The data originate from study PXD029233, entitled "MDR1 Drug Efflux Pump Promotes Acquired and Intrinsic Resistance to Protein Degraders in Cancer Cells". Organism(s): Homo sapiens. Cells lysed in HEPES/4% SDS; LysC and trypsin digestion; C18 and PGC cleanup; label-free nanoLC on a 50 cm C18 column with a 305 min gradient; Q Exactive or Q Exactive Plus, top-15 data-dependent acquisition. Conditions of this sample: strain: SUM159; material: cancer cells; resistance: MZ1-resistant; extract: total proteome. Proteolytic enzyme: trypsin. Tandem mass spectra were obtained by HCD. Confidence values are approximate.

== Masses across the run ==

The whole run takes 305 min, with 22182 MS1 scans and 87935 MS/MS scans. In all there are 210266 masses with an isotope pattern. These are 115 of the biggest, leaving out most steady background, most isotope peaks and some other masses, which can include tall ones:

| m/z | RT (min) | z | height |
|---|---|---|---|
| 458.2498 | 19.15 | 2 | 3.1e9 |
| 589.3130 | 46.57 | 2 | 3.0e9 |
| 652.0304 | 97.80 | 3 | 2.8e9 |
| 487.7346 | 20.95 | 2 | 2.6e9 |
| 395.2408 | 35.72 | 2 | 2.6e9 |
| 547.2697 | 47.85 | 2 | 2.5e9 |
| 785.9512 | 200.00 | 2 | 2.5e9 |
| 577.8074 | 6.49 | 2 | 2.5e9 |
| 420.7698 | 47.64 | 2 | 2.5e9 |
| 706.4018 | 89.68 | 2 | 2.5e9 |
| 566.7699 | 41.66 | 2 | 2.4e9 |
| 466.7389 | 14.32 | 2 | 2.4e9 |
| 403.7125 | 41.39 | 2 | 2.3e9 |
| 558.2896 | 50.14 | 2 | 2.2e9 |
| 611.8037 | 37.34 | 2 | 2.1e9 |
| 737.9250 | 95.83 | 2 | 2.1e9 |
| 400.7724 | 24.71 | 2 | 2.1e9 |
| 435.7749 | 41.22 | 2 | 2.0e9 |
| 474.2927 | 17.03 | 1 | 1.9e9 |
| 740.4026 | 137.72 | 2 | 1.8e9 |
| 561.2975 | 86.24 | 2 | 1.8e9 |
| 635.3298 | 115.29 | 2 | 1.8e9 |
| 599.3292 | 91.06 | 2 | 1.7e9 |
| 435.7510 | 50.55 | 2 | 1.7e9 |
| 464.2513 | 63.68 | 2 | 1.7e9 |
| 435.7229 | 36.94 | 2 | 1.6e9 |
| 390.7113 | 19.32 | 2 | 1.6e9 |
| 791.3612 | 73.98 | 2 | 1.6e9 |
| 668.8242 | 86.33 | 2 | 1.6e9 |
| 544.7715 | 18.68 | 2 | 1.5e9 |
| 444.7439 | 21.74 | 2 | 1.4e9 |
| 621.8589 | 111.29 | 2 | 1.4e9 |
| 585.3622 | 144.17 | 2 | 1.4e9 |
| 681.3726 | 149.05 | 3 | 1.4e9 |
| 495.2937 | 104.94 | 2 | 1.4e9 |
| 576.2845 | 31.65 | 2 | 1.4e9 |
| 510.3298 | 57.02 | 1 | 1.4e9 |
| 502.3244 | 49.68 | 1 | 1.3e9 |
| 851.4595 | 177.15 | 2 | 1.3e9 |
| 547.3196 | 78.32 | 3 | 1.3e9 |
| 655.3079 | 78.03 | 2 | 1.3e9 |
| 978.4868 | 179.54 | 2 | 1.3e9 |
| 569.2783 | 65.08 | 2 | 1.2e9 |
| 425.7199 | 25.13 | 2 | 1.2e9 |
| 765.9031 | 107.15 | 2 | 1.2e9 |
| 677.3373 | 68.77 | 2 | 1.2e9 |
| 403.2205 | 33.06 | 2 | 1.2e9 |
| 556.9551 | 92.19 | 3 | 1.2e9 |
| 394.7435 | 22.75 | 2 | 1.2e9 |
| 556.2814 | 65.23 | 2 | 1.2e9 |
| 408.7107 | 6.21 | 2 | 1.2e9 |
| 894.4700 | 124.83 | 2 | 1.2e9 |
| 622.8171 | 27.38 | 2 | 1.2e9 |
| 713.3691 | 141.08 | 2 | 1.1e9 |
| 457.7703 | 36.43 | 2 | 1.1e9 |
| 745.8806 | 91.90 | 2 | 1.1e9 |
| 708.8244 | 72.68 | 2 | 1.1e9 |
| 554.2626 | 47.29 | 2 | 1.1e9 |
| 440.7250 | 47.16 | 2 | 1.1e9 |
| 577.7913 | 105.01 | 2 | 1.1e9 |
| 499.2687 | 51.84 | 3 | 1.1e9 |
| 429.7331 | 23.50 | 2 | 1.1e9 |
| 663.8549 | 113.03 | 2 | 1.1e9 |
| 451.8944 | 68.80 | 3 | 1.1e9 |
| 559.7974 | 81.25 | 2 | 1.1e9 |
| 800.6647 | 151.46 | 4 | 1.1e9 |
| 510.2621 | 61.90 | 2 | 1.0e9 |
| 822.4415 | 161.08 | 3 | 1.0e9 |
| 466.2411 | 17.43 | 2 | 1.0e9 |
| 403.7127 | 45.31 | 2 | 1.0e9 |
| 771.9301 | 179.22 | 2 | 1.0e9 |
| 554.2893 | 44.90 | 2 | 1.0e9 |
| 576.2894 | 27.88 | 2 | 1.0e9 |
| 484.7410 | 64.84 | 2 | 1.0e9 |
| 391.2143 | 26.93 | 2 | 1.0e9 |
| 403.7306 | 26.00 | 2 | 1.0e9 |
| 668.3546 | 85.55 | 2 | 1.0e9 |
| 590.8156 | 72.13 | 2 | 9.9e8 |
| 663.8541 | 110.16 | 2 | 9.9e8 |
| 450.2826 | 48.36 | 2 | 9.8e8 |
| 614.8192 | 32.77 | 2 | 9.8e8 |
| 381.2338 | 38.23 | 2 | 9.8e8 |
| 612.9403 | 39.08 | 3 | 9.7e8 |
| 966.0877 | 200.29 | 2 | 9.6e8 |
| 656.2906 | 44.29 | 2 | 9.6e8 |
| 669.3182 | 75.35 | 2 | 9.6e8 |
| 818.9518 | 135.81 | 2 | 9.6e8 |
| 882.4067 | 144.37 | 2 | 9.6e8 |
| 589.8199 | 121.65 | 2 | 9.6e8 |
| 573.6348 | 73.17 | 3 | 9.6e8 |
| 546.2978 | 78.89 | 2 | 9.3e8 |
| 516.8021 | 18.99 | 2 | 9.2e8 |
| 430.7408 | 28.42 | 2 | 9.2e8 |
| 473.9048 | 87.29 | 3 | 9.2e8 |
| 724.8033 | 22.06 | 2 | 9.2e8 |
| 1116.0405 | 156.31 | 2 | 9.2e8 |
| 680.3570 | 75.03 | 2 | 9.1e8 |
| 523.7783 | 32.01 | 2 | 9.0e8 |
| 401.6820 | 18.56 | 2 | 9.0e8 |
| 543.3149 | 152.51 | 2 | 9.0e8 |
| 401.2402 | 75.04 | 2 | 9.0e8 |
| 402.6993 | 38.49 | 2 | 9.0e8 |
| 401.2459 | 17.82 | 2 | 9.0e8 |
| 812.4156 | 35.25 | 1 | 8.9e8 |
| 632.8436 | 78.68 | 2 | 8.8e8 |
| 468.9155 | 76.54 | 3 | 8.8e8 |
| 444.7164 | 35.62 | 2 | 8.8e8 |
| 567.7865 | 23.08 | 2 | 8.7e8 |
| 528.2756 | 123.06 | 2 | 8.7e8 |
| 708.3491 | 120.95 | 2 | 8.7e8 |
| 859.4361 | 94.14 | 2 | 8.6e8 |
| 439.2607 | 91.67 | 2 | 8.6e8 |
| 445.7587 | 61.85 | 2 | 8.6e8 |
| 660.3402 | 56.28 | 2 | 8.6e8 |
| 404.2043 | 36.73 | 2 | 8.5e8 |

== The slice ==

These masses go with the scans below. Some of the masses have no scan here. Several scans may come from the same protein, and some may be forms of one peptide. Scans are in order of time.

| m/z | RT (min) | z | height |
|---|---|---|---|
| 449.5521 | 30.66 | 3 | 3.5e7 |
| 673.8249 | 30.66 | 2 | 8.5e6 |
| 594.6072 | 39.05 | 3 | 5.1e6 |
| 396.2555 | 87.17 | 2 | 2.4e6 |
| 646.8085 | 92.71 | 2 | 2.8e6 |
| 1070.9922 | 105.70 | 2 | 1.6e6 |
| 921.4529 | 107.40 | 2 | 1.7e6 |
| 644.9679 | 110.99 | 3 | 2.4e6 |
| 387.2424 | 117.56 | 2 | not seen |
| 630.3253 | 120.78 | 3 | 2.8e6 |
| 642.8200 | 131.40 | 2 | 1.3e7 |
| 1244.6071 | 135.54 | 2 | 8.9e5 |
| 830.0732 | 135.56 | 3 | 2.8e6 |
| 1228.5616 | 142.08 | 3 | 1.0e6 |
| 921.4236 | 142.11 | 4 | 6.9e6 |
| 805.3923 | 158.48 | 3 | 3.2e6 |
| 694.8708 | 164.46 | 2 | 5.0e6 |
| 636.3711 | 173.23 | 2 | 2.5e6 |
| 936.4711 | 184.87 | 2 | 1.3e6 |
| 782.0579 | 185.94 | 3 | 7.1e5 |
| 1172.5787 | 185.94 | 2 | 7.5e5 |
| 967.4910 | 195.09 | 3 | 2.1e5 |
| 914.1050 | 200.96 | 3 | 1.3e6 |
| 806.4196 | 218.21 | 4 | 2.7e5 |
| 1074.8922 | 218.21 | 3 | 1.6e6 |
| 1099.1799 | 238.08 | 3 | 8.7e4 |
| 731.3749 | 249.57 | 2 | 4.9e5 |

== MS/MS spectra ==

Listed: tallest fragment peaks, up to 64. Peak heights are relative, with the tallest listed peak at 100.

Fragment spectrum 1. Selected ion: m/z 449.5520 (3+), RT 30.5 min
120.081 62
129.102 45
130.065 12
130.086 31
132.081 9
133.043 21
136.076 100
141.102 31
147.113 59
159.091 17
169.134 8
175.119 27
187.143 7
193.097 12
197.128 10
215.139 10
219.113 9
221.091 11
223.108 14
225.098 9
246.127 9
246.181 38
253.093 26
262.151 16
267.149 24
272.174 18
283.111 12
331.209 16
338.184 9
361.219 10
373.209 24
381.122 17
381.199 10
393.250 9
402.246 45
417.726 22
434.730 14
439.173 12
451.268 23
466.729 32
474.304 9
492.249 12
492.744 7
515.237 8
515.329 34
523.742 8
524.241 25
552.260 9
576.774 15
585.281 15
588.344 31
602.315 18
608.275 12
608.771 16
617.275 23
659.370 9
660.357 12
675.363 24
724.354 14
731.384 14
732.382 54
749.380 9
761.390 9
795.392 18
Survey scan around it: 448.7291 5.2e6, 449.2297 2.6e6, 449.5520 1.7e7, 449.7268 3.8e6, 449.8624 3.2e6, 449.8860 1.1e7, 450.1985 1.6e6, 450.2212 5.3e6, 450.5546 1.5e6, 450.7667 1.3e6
Labelled peaks: y1 +K = 147.113 | y2 +V = 246.181 | y7 = 795.392 | y8^2 +H = 466.729 | y9^2 +D = 524.241 | y10^2 +W = 617.275 | b4 = 552.260 | y1-H2O = 129.102 | y1-NH3 = 130.086 | y6-CH4SO = 660.357 | y8-CH4SO^2 = 434.730 | y9-H2O^2 = 515.237 | y10-CH4SO^2 = 585.281 | y10-H2O^2 = 608.275 | y10-NH3^2 = 608.771 | a2 = 272.174 | internal WDH = 439.173 | imm. W = 159.091
Peptide candidates:
1. LWDHATM[+15.9949]TEVK [confident, 99%]
From: Serine-threonine kinase receptor-associated protein (STRAP, Q9Y3F4)

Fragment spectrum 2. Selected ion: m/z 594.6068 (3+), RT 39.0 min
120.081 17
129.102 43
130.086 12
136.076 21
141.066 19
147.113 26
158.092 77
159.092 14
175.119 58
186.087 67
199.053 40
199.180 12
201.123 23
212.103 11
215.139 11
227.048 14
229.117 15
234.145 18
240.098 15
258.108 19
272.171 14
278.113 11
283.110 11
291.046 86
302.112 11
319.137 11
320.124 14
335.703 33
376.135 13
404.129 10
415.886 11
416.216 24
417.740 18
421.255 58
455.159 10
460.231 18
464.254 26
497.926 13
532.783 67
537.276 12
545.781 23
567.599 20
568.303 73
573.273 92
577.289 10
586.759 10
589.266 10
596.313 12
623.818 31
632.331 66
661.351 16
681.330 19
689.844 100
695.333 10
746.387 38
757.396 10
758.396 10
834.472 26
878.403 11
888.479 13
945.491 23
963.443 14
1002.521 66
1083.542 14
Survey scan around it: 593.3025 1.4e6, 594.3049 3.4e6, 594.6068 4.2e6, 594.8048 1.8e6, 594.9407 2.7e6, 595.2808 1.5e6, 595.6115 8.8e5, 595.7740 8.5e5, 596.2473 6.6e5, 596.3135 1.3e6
Labelled peaks: y1 +R = 175.119 | y5^2 = 335.703 | y7^2 +QE = 464.254 | y8^2 +H = 532.783 | y9^2 +A = 568.303 | y10^2 +Q = 632.331 | y11^2 +D = 689.844 | y11^3 = 460.231 | y12^2 +I = 746.387 | y12^3 = 497.926 | b2 +C[+39.9949]M[+15.9949] = 291.046 | b3 +I = 404.129 | y1-NH3 = 158.092 | y10-NH3^2 = 623.818 | y11-NH3^2 = 681.330 | b2-CH4SO = 227.048 | b4-CH4SO = 455.159 | a3 = 376.135 | prec-CH4SO^3 = 573.273 | internal ID-CO = 201.123 | internal ID = 229.117 | internal QE-H2O = 240.098 | internal QE = 258.108
Peptide candidates:
1. C[+39.9949]M[+15.9949]IDQAHQEERPIR [probable, 90%]
From: Eukaryotic translation initiation factor 3 subunit K (EIF3K, Q9UBQ5)

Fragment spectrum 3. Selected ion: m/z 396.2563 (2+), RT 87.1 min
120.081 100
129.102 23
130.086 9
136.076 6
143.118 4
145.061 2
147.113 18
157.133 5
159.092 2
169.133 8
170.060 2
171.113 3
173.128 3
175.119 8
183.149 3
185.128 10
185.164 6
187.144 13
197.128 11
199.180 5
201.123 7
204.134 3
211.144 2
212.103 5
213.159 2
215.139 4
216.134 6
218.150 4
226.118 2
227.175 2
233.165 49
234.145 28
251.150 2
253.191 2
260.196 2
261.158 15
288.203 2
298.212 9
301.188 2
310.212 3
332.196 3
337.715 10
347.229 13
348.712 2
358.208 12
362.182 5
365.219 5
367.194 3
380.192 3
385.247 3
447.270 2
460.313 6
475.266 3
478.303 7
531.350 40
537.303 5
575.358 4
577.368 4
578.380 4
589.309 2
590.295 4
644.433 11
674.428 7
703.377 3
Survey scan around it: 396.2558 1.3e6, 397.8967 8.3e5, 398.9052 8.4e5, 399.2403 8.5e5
Labelled peaks: y1 +K = 147.113 | y2 +S = 234.145 | y3 +I = 347.229 | y4 +L = 460.313 | y5 +A = 531.350 | y6 +L = 644.433 | b2 +FL = 261.158 | b3 +A = 332.196 | y1-H2O = 129.102 | y1-NH3 = 130.086 | y2-H2O = 216.134 | a2 = 233.165 | internal LA-CO = 157.133 | internal IS-CO = 173.128 | internal LA = 185.128 | internal LI-CO = 199.180 | internal IS = 201.123 | internal LI = 227.175 | internal LAL = 298.212 | internal ALIS = 385.247 | imm. F = 120.081
Peptide candidates:
1. FLALISK [confident, 99%]
From: LisH domain-containing protein ARMC9 (ARMC9, Q7Z3E5)

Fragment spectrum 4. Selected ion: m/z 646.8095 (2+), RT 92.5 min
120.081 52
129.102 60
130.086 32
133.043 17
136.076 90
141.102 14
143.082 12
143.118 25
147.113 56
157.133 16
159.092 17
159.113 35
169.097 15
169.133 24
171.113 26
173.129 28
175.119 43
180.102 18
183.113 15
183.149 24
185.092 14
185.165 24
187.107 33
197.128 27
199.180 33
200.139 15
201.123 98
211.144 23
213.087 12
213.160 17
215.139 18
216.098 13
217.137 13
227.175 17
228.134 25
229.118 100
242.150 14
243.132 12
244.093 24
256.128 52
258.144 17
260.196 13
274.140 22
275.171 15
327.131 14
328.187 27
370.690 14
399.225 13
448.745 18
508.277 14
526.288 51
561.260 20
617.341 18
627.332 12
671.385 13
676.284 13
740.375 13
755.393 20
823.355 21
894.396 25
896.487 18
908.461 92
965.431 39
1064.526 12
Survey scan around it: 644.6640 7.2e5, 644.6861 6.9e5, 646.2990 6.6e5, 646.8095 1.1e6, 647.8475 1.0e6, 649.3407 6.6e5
Labelled peaks: y1 +K = 147.113 | y2 +Q = 275.171 | y5 +NGD = 561.260 | y6 +D = 676.284 | y7 +F = 823.355 | y8 +A = 894.396 | y9 +A = 965.431 | b2 +DL = 229.118 | b3 +V = 328.187 | b4 +A = 399.225 | b6 +AF = 617.341 | y1-H2O = 129.102 | y1-NH3 = 130.086 | y2-NH3 = 258.144 | a2 = 201.123 | internal VAA = 242.150 | imm. F = 120.081
Peptide candidates:
1. DLVAAFDNGDQK [confident, 99%]
From: LisH domain-containing protein ARMC9 (ARMC9, Q7Z3E5)

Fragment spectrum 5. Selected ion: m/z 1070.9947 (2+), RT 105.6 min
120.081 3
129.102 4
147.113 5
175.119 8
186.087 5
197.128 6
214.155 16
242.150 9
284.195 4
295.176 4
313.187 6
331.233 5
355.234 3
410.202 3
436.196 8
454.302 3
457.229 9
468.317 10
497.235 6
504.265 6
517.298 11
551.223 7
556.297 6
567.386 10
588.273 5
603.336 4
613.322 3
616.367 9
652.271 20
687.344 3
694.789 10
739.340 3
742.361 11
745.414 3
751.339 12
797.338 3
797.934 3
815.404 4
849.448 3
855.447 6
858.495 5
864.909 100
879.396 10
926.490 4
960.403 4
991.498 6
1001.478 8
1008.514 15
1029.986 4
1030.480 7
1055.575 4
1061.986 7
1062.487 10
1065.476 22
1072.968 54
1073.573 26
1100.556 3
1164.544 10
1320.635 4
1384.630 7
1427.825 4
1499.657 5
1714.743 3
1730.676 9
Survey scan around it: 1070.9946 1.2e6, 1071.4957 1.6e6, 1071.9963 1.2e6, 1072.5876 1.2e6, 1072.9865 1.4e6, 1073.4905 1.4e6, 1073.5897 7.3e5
Labelled peaks: y1 +R = 175.119 | y3 +M[+15.9949]N = 436.196 | y4 +D = 551.223 | y5 +T = 652.271 | y6 +V = 751.339 | y7 +Q = 879.396 | y8 +W = 1065.476 | y9 +V = 1164.544 | y11 +GY = 1384.630 | y12 +D = 1499.657 | y14 +SQ = 1714.743 | b2 +QI = 242.150 | b3 +A = 313.187 | y5-CH4SO = 588.273 | y6-CH4SO = 687.344 | y7-CH4SO = 815.404 | y8-CH4SO = 1001.478 | y11-CH4SO = 1320.635 | b3-H2O = 295.176 | b4-NH3 = 410.202 | b5-NH3 = 497.235 | b7-H2O = 739.340 | b8-NH3 = 797.338 | b9-NH3 = 960.403 | a2 = 214.155 | prec-H2O^2 = 1061.986 | prec-H2O^2 iso1 = 1062.487
Peptide candidates:
1. QIANSQDGYVWQVTDM[+15.9949]NR [confident, 99%]
From: RNA-binding protein RO60 (RO60, P10155)

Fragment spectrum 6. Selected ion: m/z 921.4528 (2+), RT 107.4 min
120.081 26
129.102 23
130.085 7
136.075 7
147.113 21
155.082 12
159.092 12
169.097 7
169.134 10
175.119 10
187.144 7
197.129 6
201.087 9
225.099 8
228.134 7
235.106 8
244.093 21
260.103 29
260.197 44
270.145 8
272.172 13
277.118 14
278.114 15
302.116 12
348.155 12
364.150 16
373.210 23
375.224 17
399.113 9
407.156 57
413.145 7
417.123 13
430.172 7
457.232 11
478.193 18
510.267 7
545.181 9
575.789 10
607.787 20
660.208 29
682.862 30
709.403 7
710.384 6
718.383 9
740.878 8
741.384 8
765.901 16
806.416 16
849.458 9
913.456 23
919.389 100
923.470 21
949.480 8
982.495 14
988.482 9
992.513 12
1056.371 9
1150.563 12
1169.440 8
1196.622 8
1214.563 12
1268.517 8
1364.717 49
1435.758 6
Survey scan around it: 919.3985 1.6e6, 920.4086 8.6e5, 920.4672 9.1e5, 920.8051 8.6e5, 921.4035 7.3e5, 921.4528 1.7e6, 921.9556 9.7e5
Labelled peaks: y1 +K = 147.113 | y3 +PE = 373.210 | y4 +H = 510.267 | y6 +SL = 710.384 | y9 +NSA = 982.495 | y11 +TI = 1196.622 | y13 +PA = 1364.717 | y13^2 = 682.862 | y14 +A = 1435.758 | y14^2 = 718.383 | b2 +[+43.0058]-SF = 278.114 | b3 +E = 407.156 | b4 +A = 478.193 | y1-H2O = 129.102 | y1-NH3 = 130.085 | b2-H2O = 260.103 | internal PAT = 270.145 | internal FEA = 348.155 | imm. F = 120.081
Peptide candidates:
1. [+43.0058]-SFEAPATINSASLHPEK [probable, 85%]
2. none of these [unlikely, 15%]
From: Serine-threonine kinase receptor-associated protein (STRAP, Q9Y3F4)

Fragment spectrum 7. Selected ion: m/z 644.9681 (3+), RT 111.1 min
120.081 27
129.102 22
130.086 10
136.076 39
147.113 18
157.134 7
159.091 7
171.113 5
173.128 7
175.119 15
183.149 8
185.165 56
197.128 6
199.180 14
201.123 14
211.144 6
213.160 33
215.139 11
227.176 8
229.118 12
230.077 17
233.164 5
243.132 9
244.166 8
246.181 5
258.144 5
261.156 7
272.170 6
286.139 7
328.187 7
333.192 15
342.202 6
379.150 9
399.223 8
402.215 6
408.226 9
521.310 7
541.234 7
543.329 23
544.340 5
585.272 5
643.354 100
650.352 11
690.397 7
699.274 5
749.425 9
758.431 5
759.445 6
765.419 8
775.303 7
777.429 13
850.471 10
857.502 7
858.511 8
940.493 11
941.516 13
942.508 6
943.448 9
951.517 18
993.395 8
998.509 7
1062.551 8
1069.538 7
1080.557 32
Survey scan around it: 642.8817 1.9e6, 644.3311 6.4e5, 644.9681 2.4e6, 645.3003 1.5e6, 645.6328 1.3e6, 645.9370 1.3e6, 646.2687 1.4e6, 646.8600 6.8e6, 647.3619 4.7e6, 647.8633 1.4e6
Labelled peaks: y1 +K = 147.113 | y2 +W = 333.192 | y4 +PI = 543.329 | y4^2 = 272.170 | y5 +F = 690.397 | y6 +S = 777.429 | y7 +Y = 940.493 | y8 +E = 1069.538 | b9 = 993.395 | y1-H2O = 129.102 | y1-NH3 = 130.086 | b5-H2O = 541.234 | b7-H2O = 775.303 | imm. F = 120.081 | imm. Y = 136.076 | imm. W = 159.091
Peptide candidates:
1. ETDRGM[+15.9949]SAEYSFPIWK [probable, 90%]
From: Sorting and assembly machinery component 50 homolog (SAMM50, Q9Y512)

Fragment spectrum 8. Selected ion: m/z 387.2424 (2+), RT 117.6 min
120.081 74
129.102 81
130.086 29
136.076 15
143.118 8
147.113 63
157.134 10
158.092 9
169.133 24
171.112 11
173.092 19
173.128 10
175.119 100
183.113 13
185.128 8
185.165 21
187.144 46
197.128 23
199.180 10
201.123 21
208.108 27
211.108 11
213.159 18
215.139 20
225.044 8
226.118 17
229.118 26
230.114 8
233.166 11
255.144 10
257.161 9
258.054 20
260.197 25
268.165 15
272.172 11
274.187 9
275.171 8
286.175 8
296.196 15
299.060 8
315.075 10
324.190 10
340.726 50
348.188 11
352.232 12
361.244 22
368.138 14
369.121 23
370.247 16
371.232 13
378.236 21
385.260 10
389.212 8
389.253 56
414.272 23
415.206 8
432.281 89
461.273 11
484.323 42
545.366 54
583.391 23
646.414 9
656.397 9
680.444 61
Labelled peaks: y1 +K = 147.113 | y2 +L = 260.197 | y3 +T = 361.244 | y4 +A = 432.281 | y1-H2O = 129.102 | y1-NH3 = 130.086 | y4-H2O = 414.272 | b3-H2O = 324.190 | a2 = 215.139 | prec-H2O^2 = 378.236 | internal ATL-H2O = 268.165 | internal ATL = 286.175
Peptide candidates:
1. LEVATLK [likely, 65%]
2. none of these [unlikely, 35%]
From: Ankyrin repeat domain-containing protein 30B (ANKRD30B, Q9BXX2), if the peptide is right

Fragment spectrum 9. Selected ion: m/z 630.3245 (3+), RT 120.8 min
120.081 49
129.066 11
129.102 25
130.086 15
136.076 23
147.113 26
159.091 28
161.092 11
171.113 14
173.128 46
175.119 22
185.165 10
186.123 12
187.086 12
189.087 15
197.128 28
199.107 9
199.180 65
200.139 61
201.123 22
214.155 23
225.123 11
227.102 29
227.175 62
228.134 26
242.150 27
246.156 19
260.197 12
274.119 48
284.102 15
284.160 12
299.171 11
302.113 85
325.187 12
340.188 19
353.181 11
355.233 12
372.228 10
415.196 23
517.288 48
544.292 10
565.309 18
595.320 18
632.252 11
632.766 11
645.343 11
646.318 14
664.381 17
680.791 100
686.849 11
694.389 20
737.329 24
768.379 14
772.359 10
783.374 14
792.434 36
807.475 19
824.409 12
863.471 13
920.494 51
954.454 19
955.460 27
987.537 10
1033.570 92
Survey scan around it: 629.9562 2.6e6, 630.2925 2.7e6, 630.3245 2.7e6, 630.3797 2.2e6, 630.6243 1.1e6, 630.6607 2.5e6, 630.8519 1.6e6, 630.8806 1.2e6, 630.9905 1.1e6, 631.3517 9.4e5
Labelled peaks: y1 +K = 147.113 | y2 +L = 260.197 | y4 +HM[+15.9949] = 544.292 | y5 +T = 645.343 | y12^2 = 686.849 | y15^2 +GAF = 824.409 | b2 +QI = 242.150 | b3 +G = 299.171 | y1-H2O = 129.102 | y1-NH3 = 130.086 | b2-NH3 = 225.123 | b4-NH3 = 353.181 | b8-H2O = 772.359 | a2 = 214.155 | imm. F = 120.081
Peptide candidates:
1. QIGAFSEGINNLTHM[+15.9949]LK [probable, 90%]
From: Liprin-beta-1 (PPFIBP1, Q86W92)

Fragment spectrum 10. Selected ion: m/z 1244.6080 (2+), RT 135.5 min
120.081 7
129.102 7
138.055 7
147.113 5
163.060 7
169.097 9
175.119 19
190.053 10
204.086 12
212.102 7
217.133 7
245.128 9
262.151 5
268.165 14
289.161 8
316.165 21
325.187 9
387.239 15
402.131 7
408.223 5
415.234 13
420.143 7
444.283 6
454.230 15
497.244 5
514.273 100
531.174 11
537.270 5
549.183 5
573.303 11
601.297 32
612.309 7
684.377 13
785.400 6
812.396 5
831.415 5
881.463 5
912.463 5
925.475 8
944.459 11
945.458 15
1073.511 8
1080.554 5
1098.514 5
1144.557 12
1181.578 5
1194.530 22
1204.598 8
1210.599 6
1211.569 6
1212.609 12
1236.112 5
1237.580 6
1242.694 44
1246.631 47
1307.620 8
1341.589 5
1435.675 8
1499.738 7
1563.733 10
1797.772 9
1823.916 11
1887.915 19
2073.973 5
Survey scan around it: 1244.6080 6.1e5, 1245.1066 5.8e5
Labelled peaks: y1 +R = 175.119 | y2 +N = 289.161 | y4 +PQ = 514.273 | y6 +GL = 684.377 | y7 +M[+15.9949] = 831.415 | y8 +N = 945.458 | y9 +Q = 1073.511 | y10 +A = 1144.557 | y11 +Y = 1307.620 | y12 +Q = 1435.675 | y13 +Q = 1563.733 | y16 +PNI = 1887.915 | y16^2 = 944.459 | y18 +GE = 2073.973 | b2 +FP = 245.128 | b3 +A = 316.165 | b4 +V = 415.234 | b6 +GE = 601.297 | b8 +PN = 812.396 | b9 +I = 925.475 | y4-NH3 = 497.244 | y8-CH4SO = 881.463 | y10-CH4SO = 1080.554 | y13-CH4SO = 1499.738 | y16-CH4SO = 1823.916 | y16-CH4SO^2 = 912.463 | a2 = 217.133 | a4 = 387.239 | a6 = 573.303 | prec-CH4SO^2 = 1212.609 | internal PA = 169.097 | internal PN = 212.102 | internal PAV = 268.165 | internal PNI = 325.187 | internal EPNI = 454.230 | imm. F = 120.081
Peptide candidates:
1. FPAVGEPNIQQYAQNM[+15.9949]GLPQNR [confident, 99%]
From: UDP-N-acetylglucosamine--peptide N-acetylglucosaminyltransferase 110 kDa subunit (OGT, O15294)

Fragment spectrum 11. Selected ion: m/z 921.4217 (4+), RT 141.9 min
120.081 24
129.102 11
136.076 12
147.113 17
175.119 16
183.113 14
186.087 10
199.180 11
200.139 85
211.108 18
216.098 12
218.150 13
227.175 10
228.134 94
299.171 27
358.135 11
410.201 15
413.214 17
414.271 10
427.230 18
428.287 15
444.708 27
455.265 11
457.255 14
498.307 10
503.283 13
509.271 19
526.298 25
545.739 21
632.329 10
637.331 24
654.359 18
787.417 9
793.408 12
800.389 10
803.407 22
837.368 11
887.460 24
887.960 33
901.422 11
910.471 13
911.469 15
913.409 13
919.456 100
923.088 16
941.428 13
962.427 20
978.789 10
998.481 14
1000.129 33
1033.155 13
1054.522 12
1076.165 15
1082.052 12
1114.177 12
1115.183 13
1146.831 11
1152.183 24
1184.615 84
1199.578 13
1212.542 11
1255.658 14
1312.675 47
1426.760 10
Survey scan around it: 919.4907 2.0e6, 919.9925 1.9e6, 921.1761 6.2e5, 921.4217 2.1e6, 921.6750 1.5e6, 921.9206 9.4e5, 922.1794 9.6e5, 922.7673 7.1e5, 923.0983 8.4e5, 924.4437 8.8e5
Labelled peaks: y1 +R = 175.119 | y4 +NAP = 457.255 | y7^2 +C[+57.0215]RD = 444.708 | y9^2 +SD = 545.739 | y21^3 = 837.368 | y23^3 +ID = 913.409 | y24^3 +F = 962.427 | y25^3 +L = 1000.129 | y26^3 +V = 1033.155 | y28^3 +DQ = 1114.177 | y29^3 +N = 1152.183 | b2 +NL = 228.134 | b2-NH3 = 211.108 | b16-H2O^2 = 910.471 | a2 = 200.139 | internal NDQ = 358.135 | imm. F = 120.081
Peptide candidates:
1. NLNDQVLFIDQGNRPLFEDM[+15.9949]TDSDC[+57.0215]RDNAPR isolated at M+1 [possible, 40%]
2. NLN[+0.9840]DQVLFIDQGNRPLFEDM[+15.9949]TDSDC[+57.0215]RDNAPR [unlikely, 20%]
3. NLNDQVLFIDQGN[+0.9840]RPLFEDM[+15.9949]TDSDC[+57.0215]RDNAPR [unlikely, 15%]
4. NLNDQ[+0.9840]VLFIDQGNRPLFEDM[+15.9949]TDSDC[+57.0215]RDNAPR [unlikely, 5%]
5. none of these [unlikely, 20%]
The 1 Da shift has two readings: isotope or deamidation.
From: Interleukin-18 (IL18, Q14116)

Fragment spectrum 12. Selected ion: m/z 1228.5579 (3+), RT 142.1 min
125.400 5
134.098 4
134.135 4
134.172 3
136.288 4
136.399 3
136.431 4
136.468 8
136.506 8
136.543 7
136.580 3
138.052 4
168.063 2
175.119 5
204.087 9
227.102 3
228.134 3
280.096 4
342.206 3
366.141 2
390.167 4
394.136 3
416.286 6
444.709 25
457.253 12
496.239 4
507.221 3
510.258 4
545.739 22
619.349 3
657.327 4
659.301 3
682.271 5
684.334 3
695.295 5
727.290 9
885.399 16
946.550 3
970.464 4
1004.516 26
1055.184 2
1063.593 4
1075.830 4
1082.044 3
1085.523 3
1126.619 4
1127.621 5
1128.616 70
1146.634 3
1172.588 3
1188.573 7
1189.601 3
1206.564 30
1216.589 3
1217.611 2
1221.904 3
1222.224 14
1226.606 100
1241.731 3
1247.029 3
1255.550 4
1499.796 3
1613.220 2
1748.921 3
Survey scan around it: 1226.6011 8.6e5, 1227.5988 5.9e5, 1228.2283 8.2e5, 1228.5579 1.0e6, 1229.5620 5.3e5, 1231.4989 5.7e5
Labelled peaks: y1 +R = 175.119 | y4 +NAP = 457.253 | y7^2 +C[+57.0215]RD = 444.709 | y9^2 +SD = 545.739 | y12^2 +M[+15.9949]TD = 727.290 | y21^2 = 1255.550 | b2 +NL = 228.134 | b6 = 684.334 | b10 = 1172.588 | b20^2 = 1188.573 | b27^2 = 1613.220 | y12-CH4SO^2 = 695.295 | y21-NH3^2 = 1247.029 | prec-CH4SO^3 = 1206.564 | prec-H2O^3 = 1221.904 | prec-NH3^3 = 1222.224
Peptide candidates:
1. NLNDQVLFIDQGNRPLFEDM[+15.9949]TDSDC[+57.0215]RDNAPR isolated at M+2 [probable, 85%]
2. none of these [unlikely, 15%]
From: Interleukin-18 (IL18, Q14116)

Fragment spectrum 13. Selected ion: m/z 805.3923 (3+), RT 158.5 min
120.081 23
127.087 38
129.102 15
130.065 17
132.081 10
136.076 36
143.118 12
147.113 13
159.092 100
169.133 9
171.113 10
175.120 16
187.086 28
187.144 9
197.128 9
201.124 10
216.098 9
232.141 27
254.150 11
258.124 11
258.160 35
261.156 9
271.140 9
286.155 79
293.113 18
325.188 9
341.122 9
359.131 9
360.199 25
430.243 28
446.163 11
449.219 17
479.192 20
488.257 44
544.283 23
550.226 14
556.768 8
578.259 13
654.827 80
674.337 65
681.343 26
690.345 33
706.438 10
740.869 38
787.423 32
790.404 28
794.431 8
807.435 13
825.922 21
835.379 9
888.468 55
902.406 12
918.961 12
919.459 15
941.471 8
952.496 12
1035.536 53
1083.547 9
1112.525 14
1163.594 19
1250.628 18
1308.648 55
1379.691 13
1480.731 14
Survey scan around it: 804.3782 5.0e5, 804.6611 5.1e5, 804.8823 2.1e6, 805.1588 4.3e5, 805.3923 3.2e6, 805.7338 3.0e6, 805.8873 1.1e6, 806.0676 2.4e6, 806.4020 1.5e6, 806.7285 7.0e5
Labelled peaks: y1 +R = 175.120 | y2 +G = 232.141 | y4 +PT = 430.243 | y5 +N = 544.283 | y6 +H = 681.343 | y7 +I = 794.431 | y9 +SA = 952.496 | y10 +C[+57.0215] = 1112.525 | y10^2 = 556.768 | y12 +PV = 1308.648 | y12^2 = 654.827 | y13 +A = 1379.691 | y13^2 = 690.345 | y14 +T = 1480.731 | y14^2 = 740.869 | y15^2 +V = 790.404 | y16^2 +A = 825.922 | y17^2 +W = 918.961 | b2 +VW = 286.155 | b3 +Y = 449.219 | b4 +E = 578.259 | b6 +WA = 835.379 | a2 = 258.160 | internal AV-CO = 143.118 | internal PV-CO = 169.133 | internal AV = 171.113 | internal PV = 197.128 | internal VT = 201.124 | internal WA = 258.124 | internal YE = 293.113 | internal WYE = 479.192 | internal YEWA = 550.226 | imm. Y = 136.076 | imm. W = 159.092 | y17^2 iso1 = 919.459
Peptide candidates:
1. VWYEWAVTAPVC[+57.0215]SAIHNPTGR [confident, 99%]
From: Protein arginine N-methyltransferase 5 (PRMT5, O14744)
Likely co-fragmented peptide: GDWSQFTLWQQGR/2 at m/z 804.88, with y3 = 360.199 | y4 = 488.257 | y5 = 674.337 | y6 = 787.423 | y7 = 888.468 | y8 = 1035.536 | y9 = 1163.594 | y10 = 1250.628

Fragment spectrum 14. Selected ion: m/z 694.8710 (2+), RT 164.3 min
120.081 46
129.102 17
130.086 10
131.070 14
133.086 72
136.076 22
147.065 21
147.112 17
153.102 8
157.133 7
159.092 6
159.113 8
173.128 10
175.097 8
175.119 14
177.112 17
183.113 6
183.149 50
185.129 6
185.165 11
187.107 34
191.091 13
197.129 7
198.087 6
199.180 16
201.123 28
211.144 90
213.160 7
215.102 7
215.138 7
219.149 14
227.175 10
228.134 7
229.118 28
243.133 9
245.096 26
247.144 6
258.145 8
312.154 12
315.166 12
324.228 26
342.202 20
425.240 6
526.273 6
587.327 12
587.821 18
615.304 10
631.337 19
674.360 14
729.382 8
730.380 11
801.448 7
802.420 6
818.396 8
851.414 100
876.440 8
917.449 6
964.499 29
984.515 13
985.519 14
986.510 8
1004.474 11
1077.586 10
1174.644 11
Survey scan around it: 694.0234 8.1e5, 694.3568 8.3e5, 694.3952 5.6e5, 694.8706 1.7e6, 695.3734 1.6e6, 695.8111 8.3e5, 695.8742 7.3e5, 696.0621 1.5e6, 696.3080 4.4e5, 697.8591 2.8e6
Labelled peaks: y1 +K = 147.112 | y7 = 851.414 | y8 +L = 964.499 | y9 +L = 1077.586 | y10 +P = 1174.644 | y10^2 = 587.821 | b2 +DV = 215.102 | b3 +P = 312.154 | b4 +L = 425.240 | y1-H2O = 129.102 | y1-NH3 = 130.086 | y2-H2O = 258.145 | a2 = 187.107 | internal PLL = 324.228 | imm. Y = 136.076
Peptide candidates:
1. DVPLLPSLDYEK [probable, 90%]
From: LisH domain-containing protein ARMC9 (ARMC9, Q7Z3E5)

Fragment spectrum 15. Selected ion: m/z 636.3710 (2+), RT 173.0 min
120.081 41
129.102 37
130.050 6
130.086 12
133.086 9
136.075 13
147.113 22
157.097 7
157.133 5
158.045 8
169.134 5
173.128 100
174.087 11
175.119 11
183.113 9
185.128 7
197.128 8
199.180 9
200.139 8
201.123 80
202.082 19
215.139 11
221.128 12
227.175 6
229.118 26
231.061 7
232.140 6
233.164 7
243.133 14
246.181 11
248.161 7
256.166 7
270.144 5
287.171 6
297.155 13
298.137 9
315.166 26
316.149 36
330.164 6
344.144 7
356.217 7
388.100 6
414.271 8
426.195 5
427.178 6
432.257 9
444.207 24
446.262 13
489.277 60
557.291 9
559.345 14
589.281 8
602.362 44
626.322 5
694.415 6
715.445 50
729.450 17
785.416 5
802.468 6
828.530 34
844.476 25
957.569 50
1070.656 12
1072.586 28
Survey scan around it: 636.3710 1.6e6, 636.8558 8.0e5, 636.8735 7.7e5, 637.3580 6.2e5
Labelled peaks: y1 +R = 175.119 | y2 +G = 232.140 | y4 +SI = 432.257 | y5 +G = 489.277 | y6 +L = 602.362 | y7 +L = 715.445 | y8 +I = 828.530 | y9 +E = 957.569 | y10 +L = 1070.656 | b2 +NS = 202.082 | b3 +L = 315.166 | b4 +E = 444.207 | b5 +I = 557.291 | b3-H2O = 297.155 | b3-NH3 = 298.137 | b4-H2O = 426.195 | b4-NH3 = 427.178 | a2 = 174.087 | a3 = 287.171 | internal SLE = 330.164 | internal LEI = 356.217
Peptide candidates:
1. NSLEILLGSIGR [confident, 99%]
From: COMM domain-containing protein 3 (COMMD3, Q9UBI1)

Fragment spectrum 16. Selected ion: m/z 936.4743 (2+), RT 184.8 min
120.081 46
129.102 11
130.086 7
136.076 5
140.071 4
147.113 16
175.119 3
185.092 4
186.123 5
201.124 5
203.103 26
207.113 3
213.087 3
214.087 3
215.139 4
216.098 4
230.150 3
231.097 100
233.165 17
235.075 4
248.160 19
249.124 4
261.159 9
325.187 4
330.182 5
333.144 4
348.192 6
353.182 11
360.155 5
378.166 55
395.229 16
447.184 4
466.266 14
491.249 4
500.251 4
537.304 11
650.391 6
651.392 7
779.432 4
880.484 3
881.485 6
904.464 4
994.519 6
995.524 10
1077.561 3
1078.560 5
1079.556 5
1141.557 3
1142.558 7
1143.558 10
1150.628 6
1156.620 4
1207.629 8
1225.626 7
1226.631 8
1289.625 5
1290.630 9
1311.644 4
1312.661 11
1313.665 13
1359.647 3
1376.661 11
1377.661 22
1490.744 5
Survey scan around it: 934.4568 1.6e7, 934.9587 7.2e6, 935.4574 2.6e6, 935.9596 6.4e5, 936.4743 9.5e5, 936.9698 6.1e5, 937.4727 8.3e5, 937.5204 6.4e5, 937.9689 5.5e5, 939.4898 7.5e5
Labelled peaks: y1 +K = 147.113 | y10 = 1156.620 | b4 = 353.182 | b5 +F = 500.251 | y1-H2O = 129.102 | y1-NH3 = 130.086 | b2-H2O = 207.113 | b13-NH3 = 1311.644 | a4 = 325.187 | prec-CH4SO^2 = 904.464 | imm. F = 120.081
Peptide candidates:
1. [-17.0265]-QIGAFSEGINNLTHM[+15.9949]LK [probable, 90%]
From: Liprin-beta-1 (PPFIBP1, Q86W92)

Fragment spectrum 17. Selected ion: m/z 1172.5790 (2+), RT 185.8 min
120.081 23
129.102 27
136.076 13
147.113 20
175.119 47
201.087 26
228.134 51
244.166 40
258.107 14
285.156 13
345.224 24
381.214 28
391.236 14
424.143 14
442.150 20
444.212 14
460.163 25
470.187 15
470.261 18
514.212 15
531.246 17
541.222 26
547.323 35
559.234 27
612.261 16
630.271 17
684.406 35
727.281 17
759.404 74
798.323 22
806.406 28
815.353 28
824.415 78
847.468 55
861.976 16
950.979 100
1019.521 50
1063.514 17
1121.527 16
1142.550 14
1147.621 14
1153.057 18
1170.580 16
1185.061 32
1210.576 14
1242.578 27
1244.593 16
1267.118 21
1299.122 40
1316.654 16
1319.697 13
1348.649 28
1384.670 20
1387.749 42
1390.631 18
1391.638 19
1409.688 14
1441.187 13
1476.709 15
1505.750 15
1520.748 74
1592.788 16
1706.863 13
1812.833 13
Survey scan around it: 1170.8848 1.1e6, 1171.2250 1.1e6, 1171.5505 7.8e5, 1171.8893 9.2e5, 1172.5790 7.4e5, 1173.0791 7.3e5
Labelled peaks: y1 +K = 147.113 | y2 +P = 244.166 | y3 +F = 391.236 | y5 +GV = 547.323 | y7 +PN[+0.9840] = 759.404 | y13 = 1520.748 | y17^2 = 950.979 | b2 +VQ = 228.134 | b4 +TD = 444.212 | b8 = 824.415 | y1-H2O = 129.102 | b8-H2O = 806.406 | internal PPSV = 381.214 | imm. F = 120.081 | imm. Y = 136.076
Peptide candidates:
1. VQTDPPSVPIC[+57.0215]DLYPN[+0.9840]GVFPK [probable, 90%]
From: Methionine aminopeptidase 2 (METAP2, P50579)

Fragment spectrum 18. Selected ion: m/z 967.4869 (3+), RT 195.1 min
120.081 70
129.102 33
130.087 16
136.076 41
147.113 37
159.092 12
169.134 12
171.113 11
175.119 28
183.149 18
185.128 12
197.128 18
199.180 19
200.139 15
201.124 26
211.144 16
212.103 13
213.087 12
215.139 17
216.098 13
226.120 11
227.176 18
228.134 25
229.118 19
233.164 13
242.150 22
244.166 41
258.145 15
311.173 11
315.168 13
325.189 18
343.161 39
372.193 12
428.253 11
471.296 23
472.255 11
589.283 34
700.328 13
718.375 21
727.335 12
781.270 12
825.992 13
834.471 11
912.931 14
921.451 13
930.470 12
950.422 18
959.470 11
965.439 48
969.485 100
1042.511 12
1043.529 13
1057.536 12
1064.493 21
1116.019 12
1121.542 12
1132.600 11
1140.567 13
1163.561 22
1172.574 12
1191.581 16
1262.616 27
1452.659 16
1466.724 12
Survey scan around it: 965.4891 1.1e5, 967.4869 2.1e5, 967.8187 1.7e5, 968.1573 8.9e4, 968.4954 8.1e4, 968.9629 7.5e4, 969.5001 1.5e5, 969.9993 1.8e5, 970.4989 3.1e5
Labelled peaks: y1 +K = 147.113 | y9 = 1121.542 | y16^2 = 921.451 | y18^2 +EI = 1042.511 | y19^2 +M[+15.9949] = 1116.019 | y20^2 +L = 1172.574 | b2 +LD = 229.118 | b3 +N = 343.161 | y1-H2O = 129.102 | y1-NH3 = 130.087 | y9-CH4SO = 1057.536 | y16-NH3^2 = 912.931 | y17-NH3^2 = 969.485 | y20-CH4SO^2 = 1140.567 | y20-H2O^2 = 1163.561 | a2 = 201.124 | a3 = 315.168 | imm. F = 120.081 | imm. Y = 136.076
Peptide candidates:
1. LDNLTLM[+15.9949]EINTSGTFLTQALNHM[+15.9949]YK [probable, 90%]
From: DNA replication complex GINS protein PSF2 (GINS2, Q9Y248)

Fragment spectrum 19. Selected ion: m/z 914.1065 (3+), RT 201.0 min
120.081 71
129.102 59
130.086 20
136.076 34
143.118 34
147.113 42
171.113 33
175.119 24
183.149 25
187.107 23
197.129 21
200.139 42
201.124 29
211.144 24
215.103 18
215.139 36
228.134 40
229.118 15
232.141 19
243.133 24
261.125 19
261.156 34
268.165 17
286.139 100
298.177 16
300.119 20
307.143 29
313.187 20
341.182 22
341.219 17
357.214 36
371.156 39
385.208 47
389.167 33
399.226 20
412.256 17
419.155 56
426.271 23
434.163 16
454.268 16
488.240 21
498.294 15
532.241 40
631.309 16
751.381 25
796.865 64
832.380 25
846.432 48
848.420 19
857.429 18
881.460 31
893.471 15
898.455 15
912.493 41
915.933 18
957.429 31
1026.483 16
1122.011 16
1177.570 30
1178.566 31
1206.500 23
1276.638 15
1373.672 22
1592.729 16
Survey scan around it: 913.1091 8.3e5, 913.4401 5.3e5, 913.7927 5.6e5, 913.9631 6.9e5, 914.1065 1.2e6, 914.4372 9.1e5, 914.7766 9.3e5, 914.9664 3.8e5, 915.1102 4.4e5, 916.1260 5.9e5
Labelled peaks: y1 +K = 147.113 | y2 +C[+57.0215] = 307.143 | y6 = 751.381 | y7 +F = 898.455 | y13 = 1592.729 | y13^2 = 796.865 | y14^2 +A = 832.380 | y16^2 +SY = 957.429 | y19^2 +SEL = 1122.011 | b2 +AV = 171.113 | b3 +D = 286.139 | b4 +V = 385.208 | b5 +L = 498.294 | y1-H2O = 129.102 | y1-NH3 = 130.086 | a2 = 143.118 | a4 = 357.214 | internal PSL = 298.177 | imm. F = 120.081 | imm. Y = 136.076
Peptide candidates:
1. AVDVLSELSYAPM[+15.9949]TPDHFPSLFC[+57.0215]K [probable, 90%]
From: Pyruvate dehydrogenase phosphatase regulatory subunit, mitochondrial (PDPR, Q8NCN5)

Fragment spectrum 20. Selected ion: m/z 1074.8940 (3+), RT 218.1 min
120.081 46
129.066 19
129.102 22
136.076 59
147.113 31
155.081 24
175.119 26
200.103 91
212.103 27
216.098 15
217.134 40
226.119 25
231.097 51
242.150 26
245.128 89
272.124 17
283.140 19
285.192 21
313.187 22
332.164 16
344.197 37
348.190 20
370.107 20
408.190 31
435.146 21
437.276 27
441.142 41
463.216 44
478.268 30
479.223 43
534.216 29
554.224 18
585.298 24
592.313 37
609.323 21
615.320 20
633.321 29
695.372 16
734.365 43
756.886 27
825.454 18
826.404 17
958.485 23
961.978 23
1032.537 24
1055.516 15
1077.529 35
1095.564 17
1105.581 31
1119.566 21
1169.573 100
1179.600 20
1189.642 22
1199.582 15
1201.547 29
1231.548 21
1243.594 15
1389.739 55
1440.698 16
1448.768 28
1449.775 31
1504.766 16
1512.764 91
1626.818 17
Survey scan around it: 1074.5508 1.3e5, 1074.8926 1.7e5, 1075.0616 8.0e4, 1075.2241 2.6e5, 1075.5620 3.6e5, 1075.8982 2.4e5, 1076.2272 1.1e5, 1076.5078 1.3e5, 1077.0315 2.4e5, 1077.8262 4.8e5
Labelled peaks: y1 +K = 147.113 | y4 +PSF = 478.268 | y5 +H = 615.320 | y8 +PM[+15.9949]V = 958.485 | y10 +PN = 1169.573 | y13 +PFV = 1512.764 | y13^2 = 756.886 | b2 +GA = 129.066 | b3 +A = 200.103 | b4 +L = 313.187 | b11 = 1119.566 | y1-H2O = 129.102 | y10-CH4SO = 1105.581 | y13-CH4SO = 1448.768 | a4 = 285.192 | internal PFV = 344.197 | internal YAL = 348.190 | internal PFY = 408.190 | internal PFYAL = 592.313 | imm. F = 120.081 | imm. Y = 136.076 | y13-CH4SO iso1 = 1449.775
Peptide candidates:
1. GAALSQTTEFLPFYALPFVPNPM[+15.9949]VHPSFK [probable, 90%]
From: LisH domain-containing protein ARMC9 (ARMC9, Q7Z3E5)

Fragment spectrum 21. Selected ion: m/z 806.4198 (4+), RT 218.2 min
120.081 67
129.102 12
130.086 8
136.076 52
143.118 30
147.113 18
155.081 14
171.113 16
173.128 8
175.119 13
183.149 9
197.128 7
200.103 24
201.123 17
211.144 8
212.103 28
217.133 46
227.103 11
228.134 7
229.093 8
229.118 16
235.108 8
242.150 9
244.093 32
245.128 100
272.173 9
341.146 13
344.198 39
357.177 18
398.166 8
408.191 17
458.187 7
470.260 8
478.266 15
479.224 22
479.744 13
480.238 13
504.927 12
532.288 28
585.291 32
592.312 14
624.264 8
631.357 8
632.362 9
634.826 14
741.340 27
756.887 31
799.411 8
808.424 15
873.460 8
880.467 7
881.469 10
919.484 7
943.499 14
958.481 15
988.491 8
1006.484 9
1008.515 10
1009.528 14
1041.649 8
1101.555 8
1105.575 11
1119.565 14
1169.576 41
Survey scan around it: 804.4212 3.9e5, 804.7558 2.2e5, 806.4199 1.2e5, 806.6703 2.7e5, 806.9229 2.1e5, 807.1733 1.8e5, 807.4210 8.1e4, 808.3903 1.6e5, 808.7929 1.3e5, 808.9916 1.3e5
Same neutral mass as scan 20, in a different charge state and at about the same time. Shared peaks include that scan's b3, b11, y1, y4, y8, y10 and y13^2.
Labelled peaks: y1 +K = 147.113 | y4 +PSF = 478.266 | y8 = 958.481 | y8^2 = 479.744 | y10 +PN = 1169.576 | y10^2 = 585.291 | y11^2 +V = 634.826 | y13^2 +PF = 756.887 | y13^3 = 504.927 | y26^3 = 1008.515 | b3 +GAA = 200.103 | b10 = 1006.484 | b11 +L = 1119.565 | y1-H2O = 129.102 | y1-NH3 = 130.086 | y10-CH4SO = 1105.575 | b11-H2O = 1101.555 | internal PFV = 344.198 | internal PFY = 408.191 | internal PFYAL = 592.312 | imm. F = 120.081 | imm. Y = 136.076
Peptide candidates:
1. GAALSQTTEFLPFYALPFVPNPM[+15.9949]VHPSFK [probable, 90%]
From: LisH domain-containing protein ARMC9 (ARMC9, Q7Z3E5)

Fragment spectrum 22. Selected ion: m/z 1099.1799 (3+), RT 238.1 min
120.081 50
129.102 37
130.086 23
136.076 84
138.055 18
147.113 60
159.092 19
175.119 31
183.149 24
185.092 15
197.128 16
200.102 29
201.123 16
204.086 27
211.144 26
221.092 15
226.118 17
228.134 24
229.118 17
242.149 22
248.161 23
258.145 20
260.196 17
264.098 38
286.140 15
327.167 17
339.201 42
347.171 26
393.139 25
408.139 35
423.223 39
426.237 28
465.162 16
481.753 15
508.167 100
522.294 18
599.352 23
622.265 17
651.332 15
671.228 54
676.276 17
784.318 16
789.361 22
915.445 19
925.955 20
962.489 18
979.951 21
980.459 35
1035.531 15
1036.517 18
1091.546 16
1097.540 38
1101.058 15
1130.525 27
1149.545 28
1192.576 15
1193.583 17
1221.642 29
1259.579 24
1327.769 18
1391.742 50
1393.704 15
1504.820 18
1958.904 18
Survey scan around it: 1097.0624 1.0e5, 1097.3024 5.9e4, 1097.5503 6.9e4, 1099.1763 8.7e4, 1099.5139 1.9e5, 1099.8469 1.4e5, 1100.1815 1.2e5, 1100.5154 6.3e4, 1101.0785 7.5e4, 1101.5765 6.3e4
Labelled peaks: y1 +K = 147.113 | y3 +FE = 423.223 | y4 +V = 522.294 | y5 +E = 651.332 | y7 +TY = 915.445 | y9 +SQ = 1130.525 | y10 +E = 1259.579 | y16 = 1958.904 | y16^2 = 979.951 | y20^2 = 1192.576 | b2 +[+43.0058]-GY = 264.098 | b3 +E = 393.139 | b4 +D = 508.167 | b5 +Y = 671.228 | b6 +L = 784.318 | y1-H2O = 129.102 | y1-NH3 = 130.086 | y2-H2O = 258.145 | internal PLQ = 339.201 | internal YED = 408.139 | internal LQSP = 426.237 | imm. F = 120.081 | imm. Y = 136.076 | y16^2 iso1 = 980.459
Peptide candidates:
1. [+43.0058]-GYEDYLQSPLQPLM[+15.9949]DNLESQTYEVFEK [probable, 85%]
2. none of these [unlikely, 15%]
From: Protein arginine N-methyltransferase 5 (PRMT5, O14744)

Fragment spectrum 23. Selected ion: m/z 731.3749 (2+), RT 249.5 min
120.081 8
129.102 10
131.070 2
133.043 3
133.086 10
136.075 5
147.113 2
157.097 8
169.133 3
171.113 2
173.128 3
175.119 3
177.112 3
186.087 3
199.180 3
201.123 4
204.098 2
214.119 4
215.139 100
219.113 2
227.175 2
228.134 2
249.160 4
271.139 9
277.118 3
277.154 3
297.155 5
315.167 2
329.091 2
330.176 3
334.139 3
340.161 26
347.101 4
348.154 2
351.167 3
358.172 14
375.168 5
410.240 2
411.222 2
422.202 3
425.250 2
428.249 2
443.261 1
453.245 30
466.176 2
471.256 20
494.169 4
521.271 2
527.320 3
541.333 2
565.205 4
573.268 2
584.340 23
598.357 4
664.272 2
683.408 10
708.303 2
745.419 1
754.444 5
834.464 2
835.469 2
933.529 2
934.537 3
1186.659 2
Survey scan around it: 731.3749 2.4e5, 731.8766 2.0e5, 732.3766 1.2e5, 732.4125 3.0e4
Labelled peaks: y2 +PV = 215.139 | y3 +C[+57.0215] = 375.168 | y6 +FEG = 708.303 | b1 +[+43.0058]-L = 157.097 | b2 +G = 214.119 | b3 +G = 271.139 | b4 +S = 358.172 | b5 +L = 471.256 | b6 +I = 584.340 | b7 +V = 683.408 | b8 +A = 754.444 | b4-H2O = 340.161 | b5-H2O = 453.245 | a1 = 129.102 | a4 = 330.176 | a5 = 443.261 | internal VA = 171.113 | internal SL-CO = 173.128 | internal LI-CO = 199.180 | internal SL = 201.123 | internal AF = 219.113 | internal LI = 227.175 | internal FE = 277.118 | internal GGSL = 315.167 | internal EGC[+57.0215]-H2O = 329.091 | internal FEG = 334.139 | internal EGC[+57.0215] = 347.101 | internal AFE = 348.154 | internal FEGC[+57.0215] = 494.169 | imm. F = 120.081 | imm. C(cam) = 133.043
Peptide candidates:
1. [+43.0058]-LGGSLIVAFEGC[+57.0215]PV [probable, 90%]
From: Destrin (DSTN, P60981)

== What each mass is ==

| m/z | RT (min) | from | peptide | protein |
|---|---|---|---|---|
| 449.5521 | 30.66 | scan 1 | LWDHATM[+15.9949]TEVK | STRAP |
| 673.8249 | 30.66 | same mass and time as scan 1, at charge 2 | LWDHATM[+15.9949]TEVK | STRAP |
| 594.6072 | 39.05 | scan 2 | C[+39.9949]M[+15.9949]IDQAHQEERPIR | EIF3K |
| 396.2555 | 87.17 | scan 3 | FLALISK | ARMC9 |
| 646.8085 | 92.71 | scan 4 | DLVAAFDNGDQK | ARMC9 |
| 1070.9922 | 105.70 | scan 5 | QIANSQDGYVWQVTDM[+15.9949]NR | RO60 |
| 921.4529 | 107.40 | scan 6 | [+43.0058]-SFEAPATINSASLHPEK | STRAP |
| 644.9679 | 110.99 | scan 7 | ETDRGM[+15.9949]SAEYSFPIWK | SAMM50 |
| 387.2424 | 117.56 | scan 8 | LEVATLK (uncertain) | ANKRD30B, if the peptide is right |
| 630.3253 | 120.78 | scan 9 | QIGAFSEGINNLTHM[+15.9949]LK | PPFIBP1 |
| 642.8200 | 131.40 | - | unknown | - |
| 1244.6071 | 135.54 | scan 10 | FPAVGEPNIQQYAQNM[+15.9949]GLPQNR | OGT |
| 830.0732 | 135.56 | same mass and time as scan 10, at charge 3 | FPAVGEPNIQQYAQNM[+15.9949]GLPQNR | OGT |
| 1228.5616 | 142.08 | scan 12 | NLNDQVLFIDQGNRPLFEDM[+15.9949]TDSDC[+57.0215]RDNAPR isolated at M+2 | IL18 |
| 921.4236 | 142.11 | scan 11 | NLNDQVLFIDQGNRPLFEDM[+15.9949]TDSDC[+57.0215]RDNAPR isolated at M+1 (uncertain) | IL18 |
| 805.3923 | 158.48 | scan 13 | VWYEWAVTAPVC[+57.0215]SAIHNPTGR | PRMT5 |
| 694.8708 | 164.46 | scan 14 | DVPLLPSLDYEK | ARMC9 |
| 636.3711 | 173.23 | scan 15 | NSLEILLGSIGR | COMMD3 |
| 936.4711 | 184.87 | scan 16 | [-17.0265]-QIGAFSEGINNLTHM[+15.9949]LK | PPFIBP1 |
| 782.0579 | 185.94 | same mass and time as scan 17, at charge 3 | VQTDPPSVPIC[+57.0215]DLYPN[+0.9840]GVFPK | METAP2 |
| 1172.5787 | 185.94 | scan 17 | VQTDPPSVPIC[+57.0215]DLYPN[+0.9840]GVFPK | METAP2 |
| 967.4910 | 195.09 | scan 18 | LDNLTLM[+15.9949]EINTSGTFLTQALNHM[+15.9949]YK | GINS2 |
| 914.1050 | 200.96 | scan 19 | AVDVLSELSYAPM[+15.9949]TPDHFPSLFC[+57.0215]K | PDPR |
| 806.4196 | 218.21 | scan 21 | GAALSQTTEFLPFYALPFVPNPM[+15.9949]VHPSFK | ARMC9 |
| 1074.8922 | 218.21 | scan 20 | GAALSQTTEFLPFYALPFVPNPM[+15.9949]VHPSFK | ARMC9 |
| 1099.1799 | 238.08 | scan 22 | [+43.0058]-GYEDYLQSPLQPLM[+15.9949]DNLESQTYEVFEK | PRMT5 |
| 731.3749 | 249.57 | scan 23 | [+43.0058]-LGGSLIVAFEGC[+57.0215]PV | DSTN |

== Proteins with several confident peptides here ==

- Scans 1 and 6: 2 peptides of Serine-threonine kinase receptor-associated protein (STRAP, Q9Y3F4). These scans cover residues 168-178 and 219-235 of its 350 residues.
- Scans 3, 4, 14, 20 and 21: 4 peptides of LisH domain-containing protein ARMC9 (ARMC9, Q7Z3E5). These scans cover residues 61-72, 136-164, 182-188 and 309-320 of its 818 residues.
- Scans 13 and 22: 2 peptides of Protein arginine N-methyltransferase 5 (PRMT5, O14744). These scans cover residues 303-329 and 611-631 of its 637 residues.